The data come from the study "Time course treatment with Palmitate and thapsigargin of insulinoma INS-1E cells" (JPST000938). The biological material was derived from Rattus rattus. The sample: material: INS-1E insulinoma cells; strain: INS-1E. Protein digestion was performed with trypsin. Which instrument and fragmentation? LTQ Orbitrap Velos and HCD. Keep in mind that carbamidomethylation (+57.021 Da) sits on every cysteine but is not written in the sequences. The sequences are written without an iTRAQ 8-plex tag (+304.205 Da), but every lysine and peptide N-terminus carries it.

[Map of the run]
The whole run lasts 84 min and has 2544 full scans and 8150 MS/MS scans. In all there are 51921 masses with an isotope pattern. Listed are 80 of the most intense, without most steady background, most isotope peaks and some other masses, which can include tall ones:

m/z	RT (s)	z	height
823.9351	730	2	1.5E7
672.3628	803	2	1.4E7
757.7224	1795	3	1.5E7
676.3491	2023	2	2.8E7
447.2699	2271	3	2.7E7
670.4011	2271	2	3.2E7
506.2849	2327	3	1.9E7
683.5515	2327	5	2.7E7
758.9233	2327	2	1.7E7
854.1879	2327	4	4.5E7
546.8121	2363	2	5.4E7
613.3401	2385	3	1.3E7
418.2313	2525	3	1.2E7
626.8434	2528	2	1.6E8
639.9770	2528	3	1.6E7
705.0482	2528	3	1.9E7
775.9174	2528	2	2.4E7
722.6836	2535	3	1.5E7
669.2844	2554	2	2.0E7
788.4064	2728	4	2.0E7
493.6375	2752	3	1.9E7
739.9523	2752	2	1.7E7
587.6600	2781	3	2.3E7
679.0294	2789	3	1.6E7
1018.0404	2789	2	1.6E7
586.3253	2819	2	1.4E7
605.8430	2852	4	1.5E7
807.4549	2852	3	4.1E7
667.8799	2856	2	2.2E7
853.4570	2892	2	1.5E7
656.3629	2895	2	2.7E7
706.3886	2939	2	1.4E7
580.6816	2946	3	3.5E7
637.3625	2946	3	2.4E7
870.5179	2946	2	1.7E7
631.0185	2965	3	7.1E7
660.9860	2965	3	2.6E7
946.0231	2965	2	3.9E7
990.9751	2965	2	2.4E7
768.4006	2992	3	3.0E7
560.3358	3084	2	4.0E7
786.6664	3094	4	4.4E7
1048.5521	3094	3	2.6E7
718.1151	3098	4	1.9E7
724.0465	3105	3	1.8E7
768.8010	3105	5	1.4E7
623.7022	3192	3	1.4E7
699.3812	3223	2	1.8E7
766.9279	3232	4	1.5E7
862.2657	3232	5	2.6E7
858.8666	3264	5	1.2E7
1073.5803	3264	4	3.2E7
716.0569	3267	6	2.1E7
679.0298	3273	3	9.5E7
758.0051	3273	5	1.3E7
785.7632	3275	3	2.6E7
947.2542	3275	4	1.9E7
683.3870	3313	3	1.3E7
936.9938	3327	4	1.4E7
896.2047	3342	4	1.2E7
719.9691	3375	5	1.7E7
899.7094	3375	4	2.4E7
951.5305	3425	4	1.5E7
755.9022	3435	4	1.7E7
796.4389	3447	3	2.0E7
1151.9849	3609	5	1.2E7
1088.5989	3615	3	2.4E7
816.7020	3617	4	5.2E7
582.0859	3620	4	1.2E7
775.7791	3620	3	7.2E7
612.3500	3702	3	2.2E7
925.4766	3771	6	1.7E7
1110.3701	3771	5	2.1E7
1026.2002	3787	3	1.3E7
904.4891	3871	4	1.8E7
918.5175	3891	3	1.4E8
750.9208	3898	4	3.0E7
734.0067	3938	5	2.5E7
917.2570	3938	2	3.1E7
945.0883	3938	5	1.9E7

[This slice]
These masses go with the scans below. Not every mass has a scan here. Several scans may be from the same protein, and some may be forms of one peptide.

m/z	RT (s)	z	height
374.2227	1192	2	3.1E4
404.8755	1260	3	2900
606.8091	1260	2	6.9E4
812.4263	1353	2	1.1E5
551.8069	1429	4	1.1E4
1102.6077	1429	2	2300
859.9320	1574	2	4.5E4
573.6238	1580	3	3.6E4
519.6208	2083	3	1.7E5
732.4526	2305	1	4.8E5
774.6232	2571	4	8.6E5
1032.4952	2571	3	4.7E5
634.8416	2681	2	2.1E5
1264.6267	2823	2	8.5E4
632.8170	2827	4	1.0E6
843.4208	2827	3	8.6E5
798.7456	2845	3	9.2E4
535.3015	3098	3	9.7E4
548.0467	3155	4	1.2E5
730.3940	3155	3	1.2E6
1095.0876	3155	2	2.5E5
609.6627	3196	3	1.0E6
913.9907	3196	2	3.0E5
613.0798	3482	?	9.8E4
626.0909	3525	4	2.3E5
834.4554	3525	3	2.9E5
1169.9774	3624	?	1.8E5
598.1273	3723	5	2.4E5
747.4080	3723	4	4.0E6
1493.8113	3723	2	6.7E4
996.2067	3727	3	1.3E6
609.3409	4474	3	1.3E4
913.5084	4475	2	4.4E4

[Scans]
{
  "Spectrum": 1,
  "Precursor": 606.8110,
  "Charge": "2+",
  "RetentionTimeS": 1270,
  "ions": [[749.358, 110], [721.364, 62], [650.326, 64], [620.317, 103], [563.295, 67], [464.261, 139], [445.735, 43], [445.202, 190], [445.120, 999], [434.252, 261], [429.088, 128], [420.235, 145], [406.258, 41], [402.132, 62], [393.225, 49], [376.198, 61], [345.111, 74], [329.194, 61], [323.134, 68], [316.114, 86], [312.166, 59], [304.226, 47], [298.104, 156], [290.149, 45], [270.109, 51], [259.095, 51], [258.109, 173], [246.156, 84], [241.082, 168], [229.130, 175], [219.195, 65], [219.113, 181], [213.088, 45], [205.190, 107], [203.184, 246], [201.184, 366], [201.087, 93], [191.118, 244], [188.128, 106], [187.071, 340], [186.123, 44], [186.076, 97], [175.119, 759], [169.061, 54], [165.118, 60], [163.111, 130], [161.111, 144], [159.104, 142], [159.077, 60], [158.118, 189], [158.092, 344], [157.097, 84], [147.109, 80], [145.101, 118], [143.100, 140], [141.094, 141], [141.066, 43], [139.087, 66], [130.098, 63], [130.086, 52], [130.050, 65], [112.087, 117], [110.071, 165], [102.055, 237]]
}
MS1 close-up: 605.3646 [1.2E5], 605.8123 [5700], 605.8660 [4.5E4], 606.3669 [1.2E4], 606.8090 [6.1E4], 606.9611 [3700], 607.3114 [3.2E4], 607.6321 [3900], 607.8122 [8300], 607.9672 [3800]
Peak identities: 175.119: y1 +R | 246.156: y2 +A | 393.225: y3 +F | 464.261: y4 +A | 650.326: y6 +GE | 434.252: b1 +E | 563.295: b2 +E | 620.317: b3 +G | 749.358: b4 +E | 158.092: y1-17 | 229.130: y2-17 | 376.198: y3-17 | 406.258: a1 | 721.364: a4 | 258.109: internal GEA | 290.149: internal AFA | 298.104: internal EGE-18 | 316.114: internal EGE | 102.055: imm E | 112.087: imm R-17
Peptide matches:
1. EEGEAFAR (near certain)
From: Ras-related protein Rab-2A (Rab2a, P05712, Rattus norvegicus)

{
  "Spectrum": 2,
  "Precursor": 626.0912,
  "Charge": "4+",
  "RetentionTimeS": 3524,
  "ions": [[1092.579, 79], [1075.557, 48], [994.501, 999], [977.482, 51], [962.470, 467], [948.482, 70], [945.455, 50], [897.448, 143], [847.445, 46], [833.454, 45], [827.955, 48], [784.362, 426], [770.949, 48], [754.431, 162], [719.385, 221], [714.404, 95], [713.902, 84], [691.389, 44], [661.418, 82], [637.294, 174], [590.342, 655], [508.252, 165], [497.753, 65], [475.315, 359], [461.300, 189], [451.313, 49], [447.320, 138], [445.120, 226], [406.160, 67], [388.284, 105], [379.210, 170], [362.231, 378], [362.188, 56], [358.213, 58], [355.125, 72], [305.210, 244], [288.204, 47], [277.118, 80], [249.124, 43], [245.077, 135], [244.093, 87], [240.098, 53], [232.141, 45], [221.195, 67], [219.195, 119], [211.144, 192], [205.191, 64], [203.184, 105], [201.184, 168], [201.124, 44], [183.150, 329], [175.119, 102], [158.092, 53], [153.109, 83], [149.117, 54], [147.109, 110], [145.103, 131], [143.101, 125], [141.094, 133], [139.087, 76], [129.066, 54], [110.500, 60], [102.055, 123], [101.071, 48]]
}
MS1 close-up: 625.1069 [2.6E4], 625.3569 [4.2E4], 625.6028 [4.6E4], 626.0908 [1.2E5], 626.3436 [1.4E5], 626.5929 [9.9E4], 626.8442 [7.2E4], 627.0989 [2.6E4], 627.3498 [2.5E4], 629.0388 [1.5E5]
Peak identities: 175.119: y1 +R | 232.141: y2 +G | 379.210: y3 +F | 508.252: y4 +E | 637.294: y5 +E | 784.362: y6 +F | 897.448: y7 +L | 994.501: y8 +P | 497.753: y8(2+) | 713.902: y9(2+) +K | 827.955: y11(2+) +DL | 362.231: b1 +G | 475.315: b2 +L | 590.342: b3 +D | 719.385: b4 +E | 847.445: b5 +Q | 962.470: b6 +D | 1075.557: b7 +L | 754.431: b8(2+) +K | 158.092: y1-17 | 977.482: y8-17 | 945.455: b6-17 | 447.320: a2 | 691.389: a4 | 183.150: internal PL-28 | 211.144: internal PL | 244.093: internal QD | 245.077: internal DE | 249.124: internal FE-28 | 277.118: internal FE | 358.213: internal PLF | 406.160: internal FEE | 661.418: internal DLK | 101.071: imm Q | 102.055: imm E | 305.210: tag ion | 714.404: y9(2+) isotope
Peptide matches:
1. GLDEQDLKPLFEEFGR (near certain)
From: CUGBP, Elav-like family member 6 (Celf6, A0A8I6GE07, Rattus norvegicus)

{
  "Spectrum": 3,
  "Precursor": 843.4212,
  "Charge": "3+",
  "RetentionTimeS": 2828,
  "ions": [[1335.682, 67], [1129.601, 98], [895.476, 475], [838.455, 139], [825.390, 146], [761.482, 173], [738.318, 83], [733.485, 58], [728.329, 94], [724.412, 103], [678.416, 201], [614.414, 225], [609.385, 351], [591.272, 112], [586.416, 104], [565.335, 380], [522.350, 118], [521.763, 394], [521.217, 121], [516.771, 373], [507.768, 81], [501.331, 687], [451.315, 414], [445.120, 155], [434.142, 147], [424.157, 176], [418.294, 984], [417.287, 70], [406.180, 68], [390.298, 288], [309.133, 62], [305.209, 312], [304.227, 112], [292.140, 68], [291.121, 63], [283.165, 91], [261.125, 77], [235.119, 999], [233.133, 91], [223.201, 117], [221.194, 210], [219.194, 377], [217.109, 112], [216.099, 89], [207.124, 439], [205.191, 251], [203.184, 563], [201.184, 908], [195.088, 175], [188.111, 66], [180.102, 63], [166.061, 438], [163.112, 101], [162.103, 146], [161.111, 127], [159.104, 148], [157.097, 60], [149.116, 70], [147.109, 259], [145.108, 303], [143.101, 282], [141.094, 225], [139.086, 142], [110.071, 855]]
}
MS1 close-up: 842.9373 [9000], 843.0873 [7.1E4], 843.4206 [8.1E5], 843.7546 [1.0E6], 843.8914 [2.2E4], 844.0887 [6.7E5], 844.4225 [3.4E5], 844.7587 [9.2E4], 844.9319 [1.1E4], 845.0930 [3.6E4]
Peak identities: 451.315: y1 +K | 522.350: y2 +A | 609.385: y3 +S | 724.412: y4 +D | 838.455: y5 +N | 895.476: y6 +G | 516.771: y7(2+) +H | 1129.601: y8 +P | 418.294: b1 +I | 565.335: b2 +M(+15.99) | 678.416: b3 +L | 507.768: y7-18(2+) | 501.331: b2-64 | 614.414: b3-64 | 761.482: b4-64 | 1335.682: b9-64 | 390.298: a1 | 292.140: internal PHG | 309.133: internal HGN | 406.180: internal PHGN | 424.157: internal HGND | 110.071: imm H | 305.209: tag ion
Peptide matches:
1. IM(+15.99)LFTNEDDPHGNDSAK (near certain)
From: X-ray repair cross-complementing protein 6 (G22p1, Q8VIB1, Rattus norvegicus)

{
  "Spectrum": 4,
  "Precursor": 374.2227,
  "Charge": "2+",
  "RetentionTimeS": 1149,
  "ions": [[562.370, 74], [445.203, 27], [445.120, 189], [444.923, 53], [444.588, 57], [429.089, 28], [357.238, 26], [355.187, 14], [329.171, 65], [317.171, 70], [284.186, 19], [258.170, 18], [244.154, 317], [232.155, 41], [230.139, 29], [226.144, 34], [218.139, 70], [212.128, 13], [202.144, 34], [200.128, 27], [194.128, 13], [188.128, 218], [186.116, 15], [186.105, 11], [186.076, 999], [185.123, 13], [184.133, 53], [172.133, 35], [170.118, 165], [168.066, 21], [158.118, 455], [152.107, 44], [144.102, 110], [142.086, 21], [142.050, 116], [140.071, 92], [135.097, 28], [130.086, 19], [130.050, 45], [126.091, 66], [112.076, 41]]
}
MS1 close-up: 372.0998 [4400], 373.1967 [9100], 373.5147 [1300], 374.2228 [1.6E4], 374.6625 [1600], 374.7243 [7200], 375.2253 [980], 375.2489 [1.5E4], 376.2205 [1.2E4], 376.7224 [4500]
Peak identities: no ion series assigned
Peptide matches: no reliable match

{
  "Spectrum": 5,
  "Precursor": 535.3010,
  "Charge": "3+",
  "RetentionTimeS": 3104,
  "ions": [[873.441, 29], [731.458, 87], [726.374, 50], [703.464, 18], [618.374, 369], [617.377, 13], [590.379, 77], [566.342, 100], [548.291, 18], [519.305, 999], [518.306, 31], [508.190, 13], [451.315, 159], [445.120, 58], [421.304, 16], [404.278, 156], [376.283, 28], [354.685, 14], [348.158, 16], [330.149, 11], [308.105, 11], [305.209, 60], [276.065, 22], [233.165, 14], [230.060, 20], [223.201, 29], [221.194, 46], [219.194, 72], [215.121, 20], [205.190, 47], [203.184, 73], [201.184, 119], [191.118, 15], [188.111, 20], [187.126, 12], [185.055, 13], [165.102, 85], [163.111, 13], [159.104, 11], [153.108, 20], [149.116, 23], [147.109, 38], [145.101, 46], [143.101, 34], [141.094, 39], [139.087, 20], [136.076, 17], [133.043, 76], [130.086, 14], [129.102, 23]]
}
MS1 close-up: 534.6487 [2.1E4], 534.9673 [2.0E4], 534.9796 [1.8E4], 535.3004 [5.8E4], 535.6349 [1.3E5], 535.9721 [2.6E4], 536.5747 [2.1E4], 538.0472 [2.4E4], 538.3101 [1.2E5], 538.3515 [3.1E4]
Peak identities: 451.315: y1 +K | 566.342: y2 +D | 726.374: y3 +C | 873.441: y4 +F | 404.278: b1 +V | 519.305: b2 +D | 618.374: b3 +V | 731.458: b4 +I | 354.685: y3-18(2+) | 376.283: a1 | 590.379: a3 | 703.464: a4 | 276.065: internal CD | 308.105: internal FC | 133.043: imm C(cam) | 305.209: tag ion
Peptide matches:
1. VDVIFCDK (near certain)
From: Ubiquitin carboxyl-terminal hydrolase 7 (Usp7, Q4VSI4, Rattus norvegicus)

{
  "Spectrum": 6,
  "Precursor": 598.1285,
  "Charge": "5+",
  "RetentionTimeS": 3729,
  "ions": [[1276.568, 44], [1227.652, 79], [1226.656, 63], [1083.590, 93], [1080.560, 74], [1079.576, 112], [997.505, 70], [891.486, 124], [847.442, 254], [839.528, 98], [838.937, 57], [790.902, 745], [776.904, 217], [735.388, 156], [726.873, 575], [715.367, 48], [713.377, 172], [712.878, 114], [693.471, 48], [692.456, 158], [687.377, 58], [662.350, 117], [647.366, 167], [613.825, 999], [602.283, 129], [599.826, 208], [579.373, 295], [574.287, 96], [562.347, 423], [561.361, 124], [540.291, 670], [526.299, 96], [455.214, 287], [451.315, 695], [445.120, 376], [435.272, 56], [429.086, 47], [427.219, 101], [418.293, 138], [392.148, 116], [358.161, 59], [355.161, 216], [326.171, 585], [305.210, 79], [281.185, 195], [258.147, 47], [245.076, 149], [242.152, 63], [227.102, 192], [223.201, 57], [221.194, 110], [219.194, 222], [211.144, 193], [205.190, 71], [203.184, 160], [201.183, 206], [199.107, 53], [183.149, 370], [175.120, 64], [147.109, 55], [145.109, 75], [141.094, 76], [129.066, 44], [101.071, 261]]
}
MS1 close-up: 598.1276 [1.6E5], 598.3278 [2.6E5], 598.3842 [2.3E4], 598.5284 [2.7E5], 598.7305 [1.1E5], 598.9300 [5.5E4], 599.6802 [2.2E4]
Peak identities: 451.315: y1 +K | 579.373: y2 +Q | 692.456: y3 +L | 839.528: y4 +F | 1083.590: y6 +DE | 418.293: b1 +I | 647.366: b3 +ND | 1079.576: b6 +RFE | 540.291: b6(2+) | 1226.656: b7 +F | 613.825: b7(2+) | 662.350: b8(2+) +P | 726.873: b9(2+) +E | 790.902: b10(2+) +Q | 847.442: b11(2+) +L | 561.361: y2-18 | 562.347: y2-17 | 838.937: b11-17(2+) | 183.149: internal LP-28 | 199.107: internal PE-28 | 211.144: internal LP | 227.102: internal PE | 242.152: internal QL | 245.076: internal DE | 326.171: internal PLD | 355.161: internal PEQ | 358.161: internal LDE | 392.148: internal DEF | 455.214: internal PLDE | 602.283: internal PLDEF | 715.367: internal PLDEFL | 101.071: imm Q | 305.210: tag ion | 693.471: y3 isotope | 1227.652: b7 isotope
Peptide matches:
1. INDRFEFPEQLPLDEFLQK (near certain)
From: Ubiquitin carboxyl-terminal hydrolase 7 (Usp7, Q4VSI4, Rattus norvegicus)

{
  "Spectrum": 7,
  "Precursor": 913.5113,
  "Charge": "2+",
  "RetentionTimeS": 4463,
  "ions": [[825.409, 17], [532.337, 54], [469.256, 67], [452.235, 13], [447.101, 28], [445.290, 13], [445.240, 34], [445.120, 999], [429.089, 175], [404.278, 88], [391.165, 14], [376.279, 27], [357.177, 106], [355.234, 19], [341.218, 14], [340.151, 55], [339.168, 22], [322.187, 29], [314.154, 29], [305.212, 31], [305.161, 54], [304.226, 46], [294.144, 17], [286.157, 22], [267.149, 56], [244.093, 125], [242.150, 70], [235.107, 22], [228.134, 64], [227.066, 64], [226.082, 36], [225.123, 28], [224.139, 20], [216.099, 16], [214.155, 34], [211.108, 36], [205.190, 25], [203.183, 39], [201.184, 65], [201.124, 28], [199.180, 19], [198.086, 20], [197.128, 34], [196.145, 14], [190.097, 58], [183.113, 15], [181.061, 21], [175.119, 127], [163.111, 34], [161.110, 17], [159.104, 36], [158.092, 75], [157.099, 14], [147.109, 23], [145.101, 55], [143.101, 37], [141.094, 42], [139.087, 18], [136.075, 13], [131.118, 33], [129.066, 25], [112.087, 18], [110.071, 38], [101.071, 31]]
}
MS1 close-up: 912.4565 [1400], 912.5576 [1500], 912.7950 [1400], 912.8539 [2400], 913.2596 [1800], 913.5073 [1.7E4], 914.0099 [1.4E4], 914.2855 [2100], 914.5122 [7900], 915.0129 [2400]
Peak identities: 175.119: y1 +R | 322.187: y2 +F | 469.256: y3 +F | 825.409: y6 +LQD | 404.278: b1 +V | 532.337: b2 +Q | 158.092: y1-17 | 305.161: y2-17 | 452.235: y3-17 | 376.279: a1 | 101.071: imm Q | 112.087: imm R-17 | 305.212: tag ion
Peptide matches:
1. VQLLQDLQDFFR (near certain)
From: SLIT-ROBO Rho GTPase-activating protein 2 (Srgap2, D4A208, Rattus norvegicus)

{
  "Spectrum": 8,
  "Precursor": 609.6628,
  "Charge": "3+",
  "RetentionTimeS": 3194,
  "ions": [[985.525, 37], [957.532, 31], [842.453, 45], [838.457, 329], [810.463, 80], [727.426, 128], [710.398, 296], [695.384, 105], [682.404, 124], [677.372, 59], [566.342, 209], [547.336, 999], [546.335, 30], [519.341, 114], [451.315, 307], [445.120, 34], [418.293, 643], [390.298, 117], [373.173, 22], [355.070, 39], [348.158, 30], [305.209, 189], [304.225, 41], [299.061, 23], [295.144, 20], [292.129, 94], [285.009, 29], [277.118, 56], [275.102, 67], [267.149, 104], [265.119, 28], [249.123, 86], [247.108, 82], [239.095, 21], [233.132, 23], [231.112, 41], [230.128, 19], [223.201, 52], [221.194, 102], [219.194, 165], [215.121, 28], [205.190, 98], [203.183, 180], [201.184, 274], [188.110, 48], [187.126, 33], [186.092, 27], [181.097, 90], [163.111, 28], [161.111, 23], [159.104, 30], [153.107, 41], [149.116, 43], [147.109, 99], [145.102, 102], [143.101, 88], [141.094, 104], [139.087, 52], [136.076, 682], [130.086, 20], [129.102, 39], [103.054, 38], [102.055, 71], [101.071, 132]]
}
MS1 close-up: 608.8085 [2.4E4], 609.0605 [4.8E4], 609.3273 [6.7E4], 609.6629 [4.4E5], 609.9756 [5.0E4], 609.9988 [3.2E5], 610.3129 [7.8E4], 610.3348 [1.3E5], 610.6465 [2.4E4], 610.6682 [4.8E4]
Peak identities: 451.315: y1 +K | 566.342: y2 +D | 695.384: y3 +E | 842.453: y4 +F | 418.293: b1 +I | 547.336: b2 +E | 710.398: b3 +Y | 838.457: b4 +Q | 985.525: b5 +F | 677.372: y3-18 | 390.298: a1 | 519.341: a2 | 682.404: a3 | 810.463: a4 | 957.532: a5 | 249.123: internal FE-28 | 267.149: internal FF-28 | 277.118: internal FE | 292.129: internal YQ | 295.144: internal FF | 101.071: imm Q | 102.055: imm E | 136.076: imm Y | 305.209: tag ion
Peptide matches:
1. IEYQFFEDK (near certain)
From: UDP-glucose:glycoprotein glucosyltransferase 1 (Uggt1, Q9JLA3, Rattus norvegicus)

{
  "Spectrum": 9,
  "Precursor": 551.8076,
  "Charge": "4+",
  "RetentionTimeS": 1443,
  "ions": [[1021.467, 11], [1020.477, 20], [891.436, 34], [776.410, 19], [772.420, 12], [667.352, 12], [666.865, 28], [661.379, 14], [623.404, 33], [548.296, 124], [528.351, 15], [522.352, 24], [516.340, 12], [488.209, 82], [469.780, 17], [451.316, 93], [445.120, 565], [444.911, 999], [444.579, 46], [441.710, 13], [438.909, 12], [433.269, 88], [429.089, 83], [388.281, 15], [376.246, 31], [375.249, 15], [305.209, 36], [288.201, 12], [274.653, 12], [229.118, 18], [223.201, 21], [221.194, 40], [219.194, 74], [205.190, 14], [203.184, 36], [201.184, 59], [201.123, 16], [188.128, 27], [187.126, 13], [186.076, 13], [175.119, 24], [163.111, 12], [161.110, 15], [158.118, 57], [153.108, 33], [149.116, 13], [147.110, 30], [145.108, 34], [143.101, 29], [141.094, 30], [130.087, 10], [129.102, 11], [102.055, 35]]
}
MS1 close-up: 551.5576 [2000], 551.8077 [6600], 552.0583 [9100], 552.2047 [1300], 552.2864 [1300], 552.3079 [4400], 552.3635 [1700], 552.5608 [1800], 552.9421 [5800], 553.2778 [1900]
Peak identities: 451.316: y1 +K | 522.352: y2 +A | 623.404: y3 +T | 528.351: y4(2+) +K | 772.420: y8(2+) | 433.269: b1 +Q | 548.296: b2 +D | 661.379: b3 +L | 776.410: b4 +D | 891.436: b5 +D | 1020.477: b6 +E | 102.055: imm E | 305.209: tag ion | 1021.467: b6 isotope
Peptide matches:
1. QDLDDEEKTAK (near certain)
From: Kin17 DNA and RNA binding protein (Kin, A0ABK0L225, Rattus norvegicus)

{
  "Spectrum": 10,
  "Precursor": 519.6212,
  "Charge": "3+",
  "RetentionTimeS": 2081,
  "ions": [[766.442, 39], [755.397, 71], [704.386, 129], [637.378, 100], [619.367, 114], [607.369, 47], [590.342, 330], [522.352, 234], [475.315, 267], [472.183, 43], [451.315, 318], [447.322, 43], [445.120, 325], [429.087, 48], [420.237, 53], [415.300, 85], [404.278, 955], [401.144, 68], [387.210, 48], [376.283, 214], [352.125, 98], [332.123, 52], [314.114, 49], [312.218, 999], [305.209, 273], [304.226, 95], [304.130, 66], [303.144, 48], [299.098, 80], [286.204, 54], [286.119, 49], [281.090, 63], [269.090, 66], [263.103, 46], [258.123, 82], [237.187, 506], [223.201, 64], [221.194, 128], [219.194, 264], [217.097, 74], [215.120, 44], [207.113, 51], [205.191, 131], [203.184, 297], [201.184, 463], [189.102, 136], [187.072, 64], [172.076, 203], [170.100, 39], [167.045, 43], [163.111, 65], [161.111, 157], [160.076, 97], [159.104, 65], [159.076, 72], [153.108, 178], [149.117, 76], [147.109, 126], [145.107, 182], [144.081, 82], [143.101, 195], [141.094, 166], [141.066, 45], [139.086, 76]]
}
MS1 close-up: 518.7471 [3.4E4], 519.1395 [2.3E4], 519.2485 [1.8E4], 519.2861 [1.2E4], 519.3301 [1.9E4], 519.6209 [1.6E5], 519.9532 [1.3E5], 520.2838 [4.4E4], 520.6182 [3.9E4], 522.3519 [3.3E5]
Peak identities: no ion series assigned
Peptide matches: not identified

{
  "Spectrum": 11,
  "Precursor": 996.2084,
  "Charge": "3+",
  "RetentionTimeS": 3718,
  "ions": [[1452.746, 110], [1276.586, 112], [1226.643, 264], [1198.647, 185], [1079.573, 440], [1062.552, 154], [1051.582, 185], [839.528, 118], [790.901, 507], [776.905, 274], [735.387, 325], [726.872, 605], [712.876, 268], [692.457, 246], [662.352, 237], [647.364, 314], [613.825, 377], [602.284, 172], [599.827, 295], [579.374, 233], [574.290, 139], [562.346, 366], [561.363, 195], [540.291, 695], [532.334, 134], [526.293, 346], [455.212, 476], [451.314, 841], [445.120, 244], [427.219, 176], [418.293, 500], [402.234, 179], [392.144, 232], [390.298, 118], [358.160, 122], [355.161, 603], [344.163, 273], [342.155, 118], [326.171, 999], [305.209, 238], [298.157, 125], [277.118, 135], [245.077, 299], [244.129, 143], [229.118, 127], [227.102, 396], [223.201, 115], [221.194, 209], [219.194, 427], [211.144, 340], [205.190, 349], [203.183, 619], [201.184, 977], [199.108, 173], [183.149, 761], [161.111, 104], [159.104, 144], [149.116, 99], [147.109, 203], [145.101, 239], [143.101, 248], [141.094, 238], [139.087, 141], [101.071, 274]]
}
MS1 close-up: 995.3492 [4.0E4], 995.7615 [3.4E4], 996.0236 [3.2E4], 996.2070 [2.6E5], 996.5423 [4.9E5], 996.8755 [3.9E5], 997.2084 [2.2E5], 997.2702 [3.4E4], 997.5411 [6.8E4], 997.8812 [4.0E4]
The same neutral mass as scan 6, in a different charge state and at about the same time. Recurring here: that scan's b7(2+), b8(2+), b9(2+), b10(2+), y1, y2, y3 and y4.
Peak identities: 451.314: y1 +K | 579.374: y2 +Q | 692.457: y3 +L | 839.528: y4 +F | 418.293: b1 +I | 532.334: b2 +N | 647.364: b3 +D | 402.234: b4(2+) +R | 1079.573: b6 +FE | 540.291: b6(2+) | 1226.643: b7 +F | 613.825: b7(2+) | 662.352: b8(2+) +P | 1452.746: b9 +E | 726.872: b9(2+) | 790.901: b10(2+) +Q | 561.363: y2-18 | 562.346: y2-17 | 1062.552: b6-17 | 390.298: a1 | 1051.582: a6 | 1198.647: a7 | 326.171: internal PLD | 355.161: internal PEQ | 358.160: internal LDE | 392.144: internal DEF | 455.212: internal PLDE | 602.284: internal PLDEF | 101.071: imm Q | 305.209: tag ion
Peptide matches:
1. INDRFEFPEQLPLDEFLQK (near certain)
From: Ubiquitin carboxyl-terminal hydrolase 7 (Usp7, Q4VSI4, Rattus norvegicus)

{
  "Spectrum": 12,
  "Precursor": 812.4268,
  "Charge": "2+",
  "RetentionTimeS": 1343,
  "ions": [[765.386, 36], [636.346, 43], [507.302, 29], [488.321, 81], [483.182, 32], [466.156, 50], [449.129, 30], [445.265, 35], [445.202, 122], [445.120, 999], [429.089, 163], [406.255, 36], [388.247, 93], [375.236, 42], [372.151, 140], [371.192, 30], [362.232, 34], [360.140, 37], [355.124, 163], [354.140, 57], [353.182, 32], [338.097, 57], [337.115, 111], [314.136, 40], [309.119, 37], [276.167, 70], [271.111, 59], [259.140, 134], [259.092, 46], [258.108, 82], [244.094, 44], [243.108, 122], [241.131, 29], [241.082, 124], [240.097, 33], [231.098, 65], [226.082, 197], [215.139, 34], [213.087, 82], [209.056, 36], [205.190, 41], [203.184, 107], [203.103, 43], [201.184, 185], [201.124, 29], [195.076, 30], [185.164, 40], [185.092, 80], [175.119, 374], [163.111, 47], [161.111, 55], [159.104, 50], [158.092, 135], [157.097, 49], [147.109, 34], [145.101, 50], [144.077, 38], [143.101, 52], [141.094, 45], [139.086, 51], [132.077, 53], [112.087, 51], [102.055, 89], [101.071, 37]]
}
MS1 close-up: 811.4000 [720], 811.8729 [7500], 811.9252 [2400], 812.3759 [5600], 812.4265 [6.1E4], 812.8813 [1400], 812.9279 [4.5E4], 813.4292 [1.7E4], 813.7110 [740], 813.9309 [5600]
Peak identities: 175.119: y1 +R | 276.167: y2 +T | 375.236: y3 +V | 488.321: y4 +L | 406.255: b1 +T | 507.302: b2 +T | 636.346: b3 +E | 765.386: b4 +E | 158.092: y1-17 | 259.140: y2-17 | 101.071: imm Q | 102.055: imm E | 112.087: imm R-17
Peptide matches:
1. TTEENQELVTR (near certain)
From: Autophagy-related protein 16-1 (Atg16l1, A0A0G2K9U6, Rattus norvegicus)

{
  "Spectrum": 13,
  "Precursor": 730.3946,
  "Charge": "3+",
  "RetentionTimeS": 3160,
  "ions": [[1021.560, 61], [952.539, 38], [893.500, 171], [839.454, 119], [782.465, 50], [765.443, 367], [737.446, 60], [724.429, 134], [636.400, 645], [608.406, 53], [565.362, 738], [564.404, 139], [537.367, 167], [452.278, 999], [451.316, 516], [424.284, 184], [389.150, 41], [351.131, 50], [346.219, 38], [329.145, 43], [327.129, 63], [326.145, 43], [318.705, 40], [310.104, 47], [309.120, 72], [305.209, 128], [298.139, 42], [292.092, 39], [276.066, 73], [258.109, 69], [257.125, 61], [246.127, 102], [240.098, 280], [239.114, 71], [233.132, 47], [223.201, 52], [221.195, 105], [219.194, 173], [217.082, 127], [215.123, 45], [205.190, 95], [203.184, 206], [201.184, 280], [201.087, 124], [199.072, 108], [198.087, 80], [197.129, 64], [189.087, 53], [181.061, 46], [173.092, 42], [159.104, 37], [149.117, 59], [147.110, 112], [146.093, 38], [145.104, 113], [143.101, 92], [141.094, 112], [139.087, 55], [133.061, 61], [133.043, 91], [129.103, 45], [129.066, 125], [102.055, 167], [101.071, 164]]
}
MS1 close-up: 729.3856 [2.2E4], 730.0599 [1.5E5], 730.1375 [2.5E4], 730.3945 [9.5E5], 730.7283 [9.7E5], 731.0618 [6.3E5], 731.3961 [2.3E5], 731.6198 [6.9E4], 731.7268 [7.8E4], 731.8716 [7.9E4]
Peak identities: 451.316: y1 +K | 564.404: y2 +L | 724.429: y3 +C | 839.454: y4 +D | 952.539: y5 +I | 452.278: b1 +F | 565.362: b2 +L | 636.400: b3 +A | 765.443: b4 +E | 893.500: b5 +Q | 1021.560: b6 +Q | 424.284: a1 | 537.367: a2 | 608.406: a3 | 737.446: a4 | 173.092: internal AE-28 | 189.087: internal SE-28 | 199.072: internal SE-18 | 201.087: internal AE | 217.082: internal SE | 240.098: internal EQ-18 | 257.125: internal QQ | 258.109: internal EQ | 276.066: internal DC | 329.145: internal AEQ | 389.150: internal IDC | 101.071: imm Q | 102.055: imm E | 133.043: imm C(cam) | 305.209: tag ion
Peptide matches:
1. FLAEQQSEIDCLK (near certain)
From: Nucleoprotein TPR (Tpr, F1MA98, Rattus norvegicus)

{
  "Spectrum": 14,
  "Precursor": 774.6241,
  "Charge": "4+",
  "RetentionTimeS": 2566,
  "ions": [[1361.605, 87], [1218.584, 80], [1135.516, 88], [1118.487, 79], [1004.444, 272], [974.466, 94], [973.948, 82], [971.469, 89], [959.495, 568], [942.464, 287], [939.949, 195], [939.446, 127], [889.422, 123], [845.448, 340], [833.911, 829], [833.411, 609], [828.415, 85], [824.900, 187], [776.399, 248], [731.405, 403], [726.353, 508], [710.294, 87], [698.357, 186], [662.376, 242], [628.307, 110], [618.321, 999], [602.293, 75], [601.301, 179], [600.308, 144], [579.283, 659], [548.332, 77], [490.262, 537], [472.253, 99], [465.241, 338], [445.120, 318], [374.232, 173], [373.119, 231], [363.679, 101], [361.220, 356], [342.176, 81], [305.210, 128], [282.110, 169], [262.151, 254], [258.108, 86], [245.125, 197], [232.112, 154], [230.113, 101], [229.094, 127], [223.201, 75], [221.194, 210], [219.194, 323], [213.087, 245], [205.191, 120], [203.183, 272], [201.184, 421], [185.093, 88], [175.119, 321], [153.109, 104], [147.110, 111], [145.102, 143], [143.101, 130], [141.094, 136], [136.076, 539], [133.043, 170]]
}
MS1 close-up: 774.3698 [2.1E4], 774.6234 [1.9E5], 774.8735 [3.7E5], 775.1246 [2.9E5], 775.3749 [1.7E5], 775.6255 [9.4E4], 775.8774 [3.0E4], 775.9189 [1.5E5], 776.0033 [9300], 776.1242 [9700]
Peak identities: 175.119: y1 +R | 262.151: y2 +S | 361.220: y3 +V | 490.262: y4 +E | 618.321: y5 +Q | 731.405: y6 +L | 845.448: y7 +N | 959.495: y8 +N | 1218.584: y10 +CV | 465.241: b1 +C | 579.283: b2 +N | 726.353: b3 +F | 889.422: b4 +Y | 1004.444: b5 +D | 1118.487: b6 +N | 833.411: b8(2+) +KD | 939.446: b10(2+) +PD | 245.125: y2-17 | 472.253: y4-18 | 600.308: y5-18 | 601.301: y5-17 | 828.415: y7-17 | 942.464: y8-17 | 824.900: b8-17(2+) | 698.357: a3 | 185.093: internal DP-28 | 213.087: internal DP | 229.094: internal NN | 230.113: internal QE-28 | 258.108: internal QE | 342.176: internal NNL | 373.119: internal PDC | 548.332: internal KD | 662.376: internal DNK | 133.043: imm C(cam) | 136.076: imm Y | 305.210: tag ion | 833.911: b8(2+) isotope | 939.949: b10(2+) isotope
Peptide matches:
1. CNFYDNKDPDCVNNLQEVSR (near certain)
From: Carboxypeptidase (Ctsa, A6JXC2, Rattus norvegicus)

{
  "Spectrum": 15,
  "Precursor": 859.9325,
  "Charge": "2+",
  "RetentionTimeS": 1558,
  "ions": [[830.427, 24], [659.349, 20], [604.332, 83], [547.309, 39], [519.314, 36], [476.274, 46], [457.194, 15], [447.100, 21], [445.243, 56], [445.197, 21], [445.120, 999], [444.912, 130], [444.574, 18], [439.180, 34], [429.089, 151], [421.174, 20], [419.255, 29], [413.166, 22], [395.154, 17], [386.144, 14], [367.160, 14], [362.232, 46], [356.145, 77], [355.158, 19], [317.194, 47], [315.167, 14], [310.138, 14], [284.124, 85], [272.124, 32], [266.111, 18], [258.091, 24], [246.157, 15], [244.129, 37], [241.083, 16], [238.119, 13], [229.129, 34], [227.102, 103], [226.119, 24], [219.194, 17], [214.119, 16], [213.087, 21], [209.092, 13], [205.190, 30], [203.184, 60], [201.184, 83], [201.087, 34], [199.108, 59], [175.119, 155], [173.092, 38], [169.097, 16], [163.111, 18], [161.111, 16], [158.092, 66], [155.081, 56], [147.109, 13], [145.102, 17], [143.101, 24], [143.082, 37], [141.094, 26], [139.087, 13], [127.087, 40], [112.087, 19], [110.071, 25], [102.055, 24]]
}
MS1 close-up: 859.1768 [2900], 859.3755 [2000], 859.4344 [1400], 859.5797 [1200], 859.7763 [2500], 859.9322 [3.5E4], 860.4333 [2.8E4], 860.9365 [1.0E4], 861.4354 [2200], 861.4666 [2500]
Peak identities: 175.119: y1 +R | 246.157: y2 +A | 317.194: y3 +A | 659.349: y7 | 362.232: b1 +G | 419.255: b2 +G | 476.274: b3 +G | 547.309: b4 +A | 604.332: b5 +G | 830.427: b7 +PE | 158.092: y1-17 | 229.129: y2-17 | 519.314: a4 | 102.055: imm E | 112.087: imm R-17
Peptide matches:
1. GGGAGPEETAAAEAAR (near certain)
From: Transcription activation suppressor (Tasor, A0A8I6AIB8, Rattus norvegicus)

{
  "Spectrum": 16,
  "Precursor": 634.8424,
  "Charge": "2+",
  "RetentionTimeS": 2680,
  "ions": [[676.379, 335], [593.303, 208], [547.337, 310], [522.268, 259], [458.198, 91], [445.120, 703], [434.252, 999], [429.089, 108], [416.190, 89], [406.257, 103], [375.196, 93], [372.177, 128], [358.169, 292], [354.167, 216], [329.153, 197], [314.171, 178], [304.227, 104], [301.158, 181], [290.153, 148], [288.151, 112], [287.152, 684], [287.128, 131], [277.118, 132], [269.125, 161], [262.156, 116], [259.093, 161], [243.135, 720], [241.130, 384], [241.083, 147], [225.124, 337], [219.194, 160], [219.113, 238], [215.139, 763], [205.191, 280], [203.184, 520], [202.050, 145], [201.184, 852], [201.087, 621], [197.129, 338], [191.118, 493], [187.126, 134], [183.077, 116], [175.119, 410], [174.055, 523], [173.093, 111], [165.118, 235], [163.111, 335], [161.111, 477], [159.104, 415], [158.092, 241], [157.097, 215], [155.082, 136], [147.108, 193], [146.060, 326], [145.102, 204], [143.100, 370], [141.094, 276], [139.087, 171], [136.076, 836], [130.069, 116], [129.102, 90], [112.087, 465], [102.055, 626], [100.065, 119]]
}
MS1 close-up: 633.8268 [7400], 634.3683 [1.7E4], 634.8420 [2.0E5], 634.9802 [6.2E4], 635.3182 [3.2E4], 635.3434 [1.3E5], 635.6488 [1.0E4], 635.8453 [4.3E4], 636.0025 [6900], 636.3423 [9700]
Peak identities: 175.119: y1 +R | 375.196: y3 +AE | 522.268: y4 +F | 593.303: y5 +A | 434.252: b1 +E | 547.337: b2 +L | 676.379: b3 +E | 158.092: y1-17 | 287.128: y2-17 | 358.169: y3-17 | 288.151: y5-18(2+) | 406.257: a1 | 102.055: imm E | 112.087: imm R-17
Peptide matches:
1. ELEAFAER (near certain)
From: POU domain, class 4, transcription factor 1 (Pou4f1, P20266, Rattus norvegicus) (or a close relative)

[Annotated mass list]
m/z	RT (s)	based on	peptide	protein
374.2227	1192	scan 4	unknown	-
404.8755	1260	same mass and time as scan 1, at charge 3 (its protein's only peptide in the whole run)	EEGEAFAR	Rab2a (rests on one peptide)
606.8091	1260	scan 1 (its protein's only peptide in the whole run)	EEGEAFAR	Rab2a (rests on one peptide)
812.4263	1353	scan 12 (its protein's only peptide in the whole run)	TTEENQELVTR	Atg16l1 (rests on one peptide)
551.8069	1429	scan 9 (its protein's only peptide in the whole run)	QDLDDEEKTAK	Kin (rests on one peptide)
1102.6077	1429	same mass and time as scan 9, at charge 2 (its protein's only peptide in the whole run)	QDLDDEEKTAK	Kin (rests on one peptide)
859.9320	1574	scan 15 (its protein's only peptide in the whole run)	GGGAGPEETAAAEAAR	Tasor (rests on one peptide)
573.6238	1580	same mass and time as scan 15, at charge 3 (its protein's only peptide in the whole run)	GGGAGPEETAAAEAAR	Tasor (rests on one peptide)
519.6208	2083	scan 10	unknown	-
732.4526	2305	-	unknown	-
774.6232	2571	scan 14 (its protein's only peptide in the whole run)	CNFYDNKDPDCVNNLQEVSR	Ctsa (rests on one peptide)
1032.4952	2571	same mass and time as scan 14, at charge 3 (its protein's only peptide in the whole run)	CNFYDNKDPDCVNNLQEVSR	Ctsa (rests on one peptide)
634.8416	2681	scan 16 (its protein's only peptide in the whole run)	ELEAFAER	Pou4f1 (or a close relative) (rests on one peptide)
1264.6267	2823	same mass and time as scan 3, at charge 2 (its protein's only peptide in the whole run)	IM(+15.99)LFTNEDDPHGNDSAK	G22p1 (rests on one peptide)
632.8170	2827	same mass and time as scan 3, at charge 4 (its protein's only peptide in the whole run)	IM(+15.99)LFTNEDDPHGNDSAK	G22p1 (rests on one peptide)
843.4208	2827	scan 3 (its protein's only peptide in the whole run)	IM(+15.99)LFTNEDDPHGNDSAK	G22p1 (rests on one peptide)
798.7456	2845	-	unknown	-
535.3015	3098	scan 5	VDVIFCDK	Usp7
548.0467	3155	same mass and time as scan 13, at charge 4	FLAEQQSEIDCLK	Tpr
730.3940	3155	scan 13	FLAEQQSEIDCLK	Tpr
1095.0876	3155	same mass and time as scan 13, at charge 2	FLAEQQSEIDCLK	Tpr
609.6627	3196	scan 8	IEYQFFEDK	Uggt1
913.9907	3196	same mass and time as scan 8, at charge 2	IEYQFFEDK	Uggt1
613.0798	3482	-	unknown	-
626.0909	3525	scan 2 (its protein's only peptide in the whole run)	GLDEQDLKPLFEEFGR	Celf6 (rests on one peptide)
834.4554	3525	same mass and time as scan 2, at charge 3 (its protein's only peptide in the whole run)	GLDEQDLKPLFEEFGR	Celf6 (rests on one peptide)
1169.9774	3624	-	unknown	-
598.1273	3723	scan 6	INDRFEFPEQLPLDEFLQK	Usp7
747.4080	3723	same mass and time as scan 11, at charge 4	INDRFEFPEQLPLDEFLQK	Usp7
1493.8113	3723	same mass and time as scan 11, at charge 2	INDRFEFPEQLPLDEFLQK	Usp7
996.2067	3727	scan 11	INDRFEFPEQLPLDEFLQK	Usp7
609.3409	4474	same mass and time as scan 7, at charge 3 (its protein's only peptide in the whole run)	VQLLQDLQDFFR	Srgap2 (rests on one peptide)
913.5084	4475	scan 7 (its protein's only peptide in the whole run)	VQLLQDLQDFFR	Srgap2 (rests on one peptide)

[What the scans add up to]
- Scans 5, 6 and 11: 2 peptides of Ubiquitin carboxyl-terminal hydrolase 7 (Usp7, Q4VSI4, Rattus norvegicus). These scans cover residues 422-440 and 795-802 of its 1103 residues.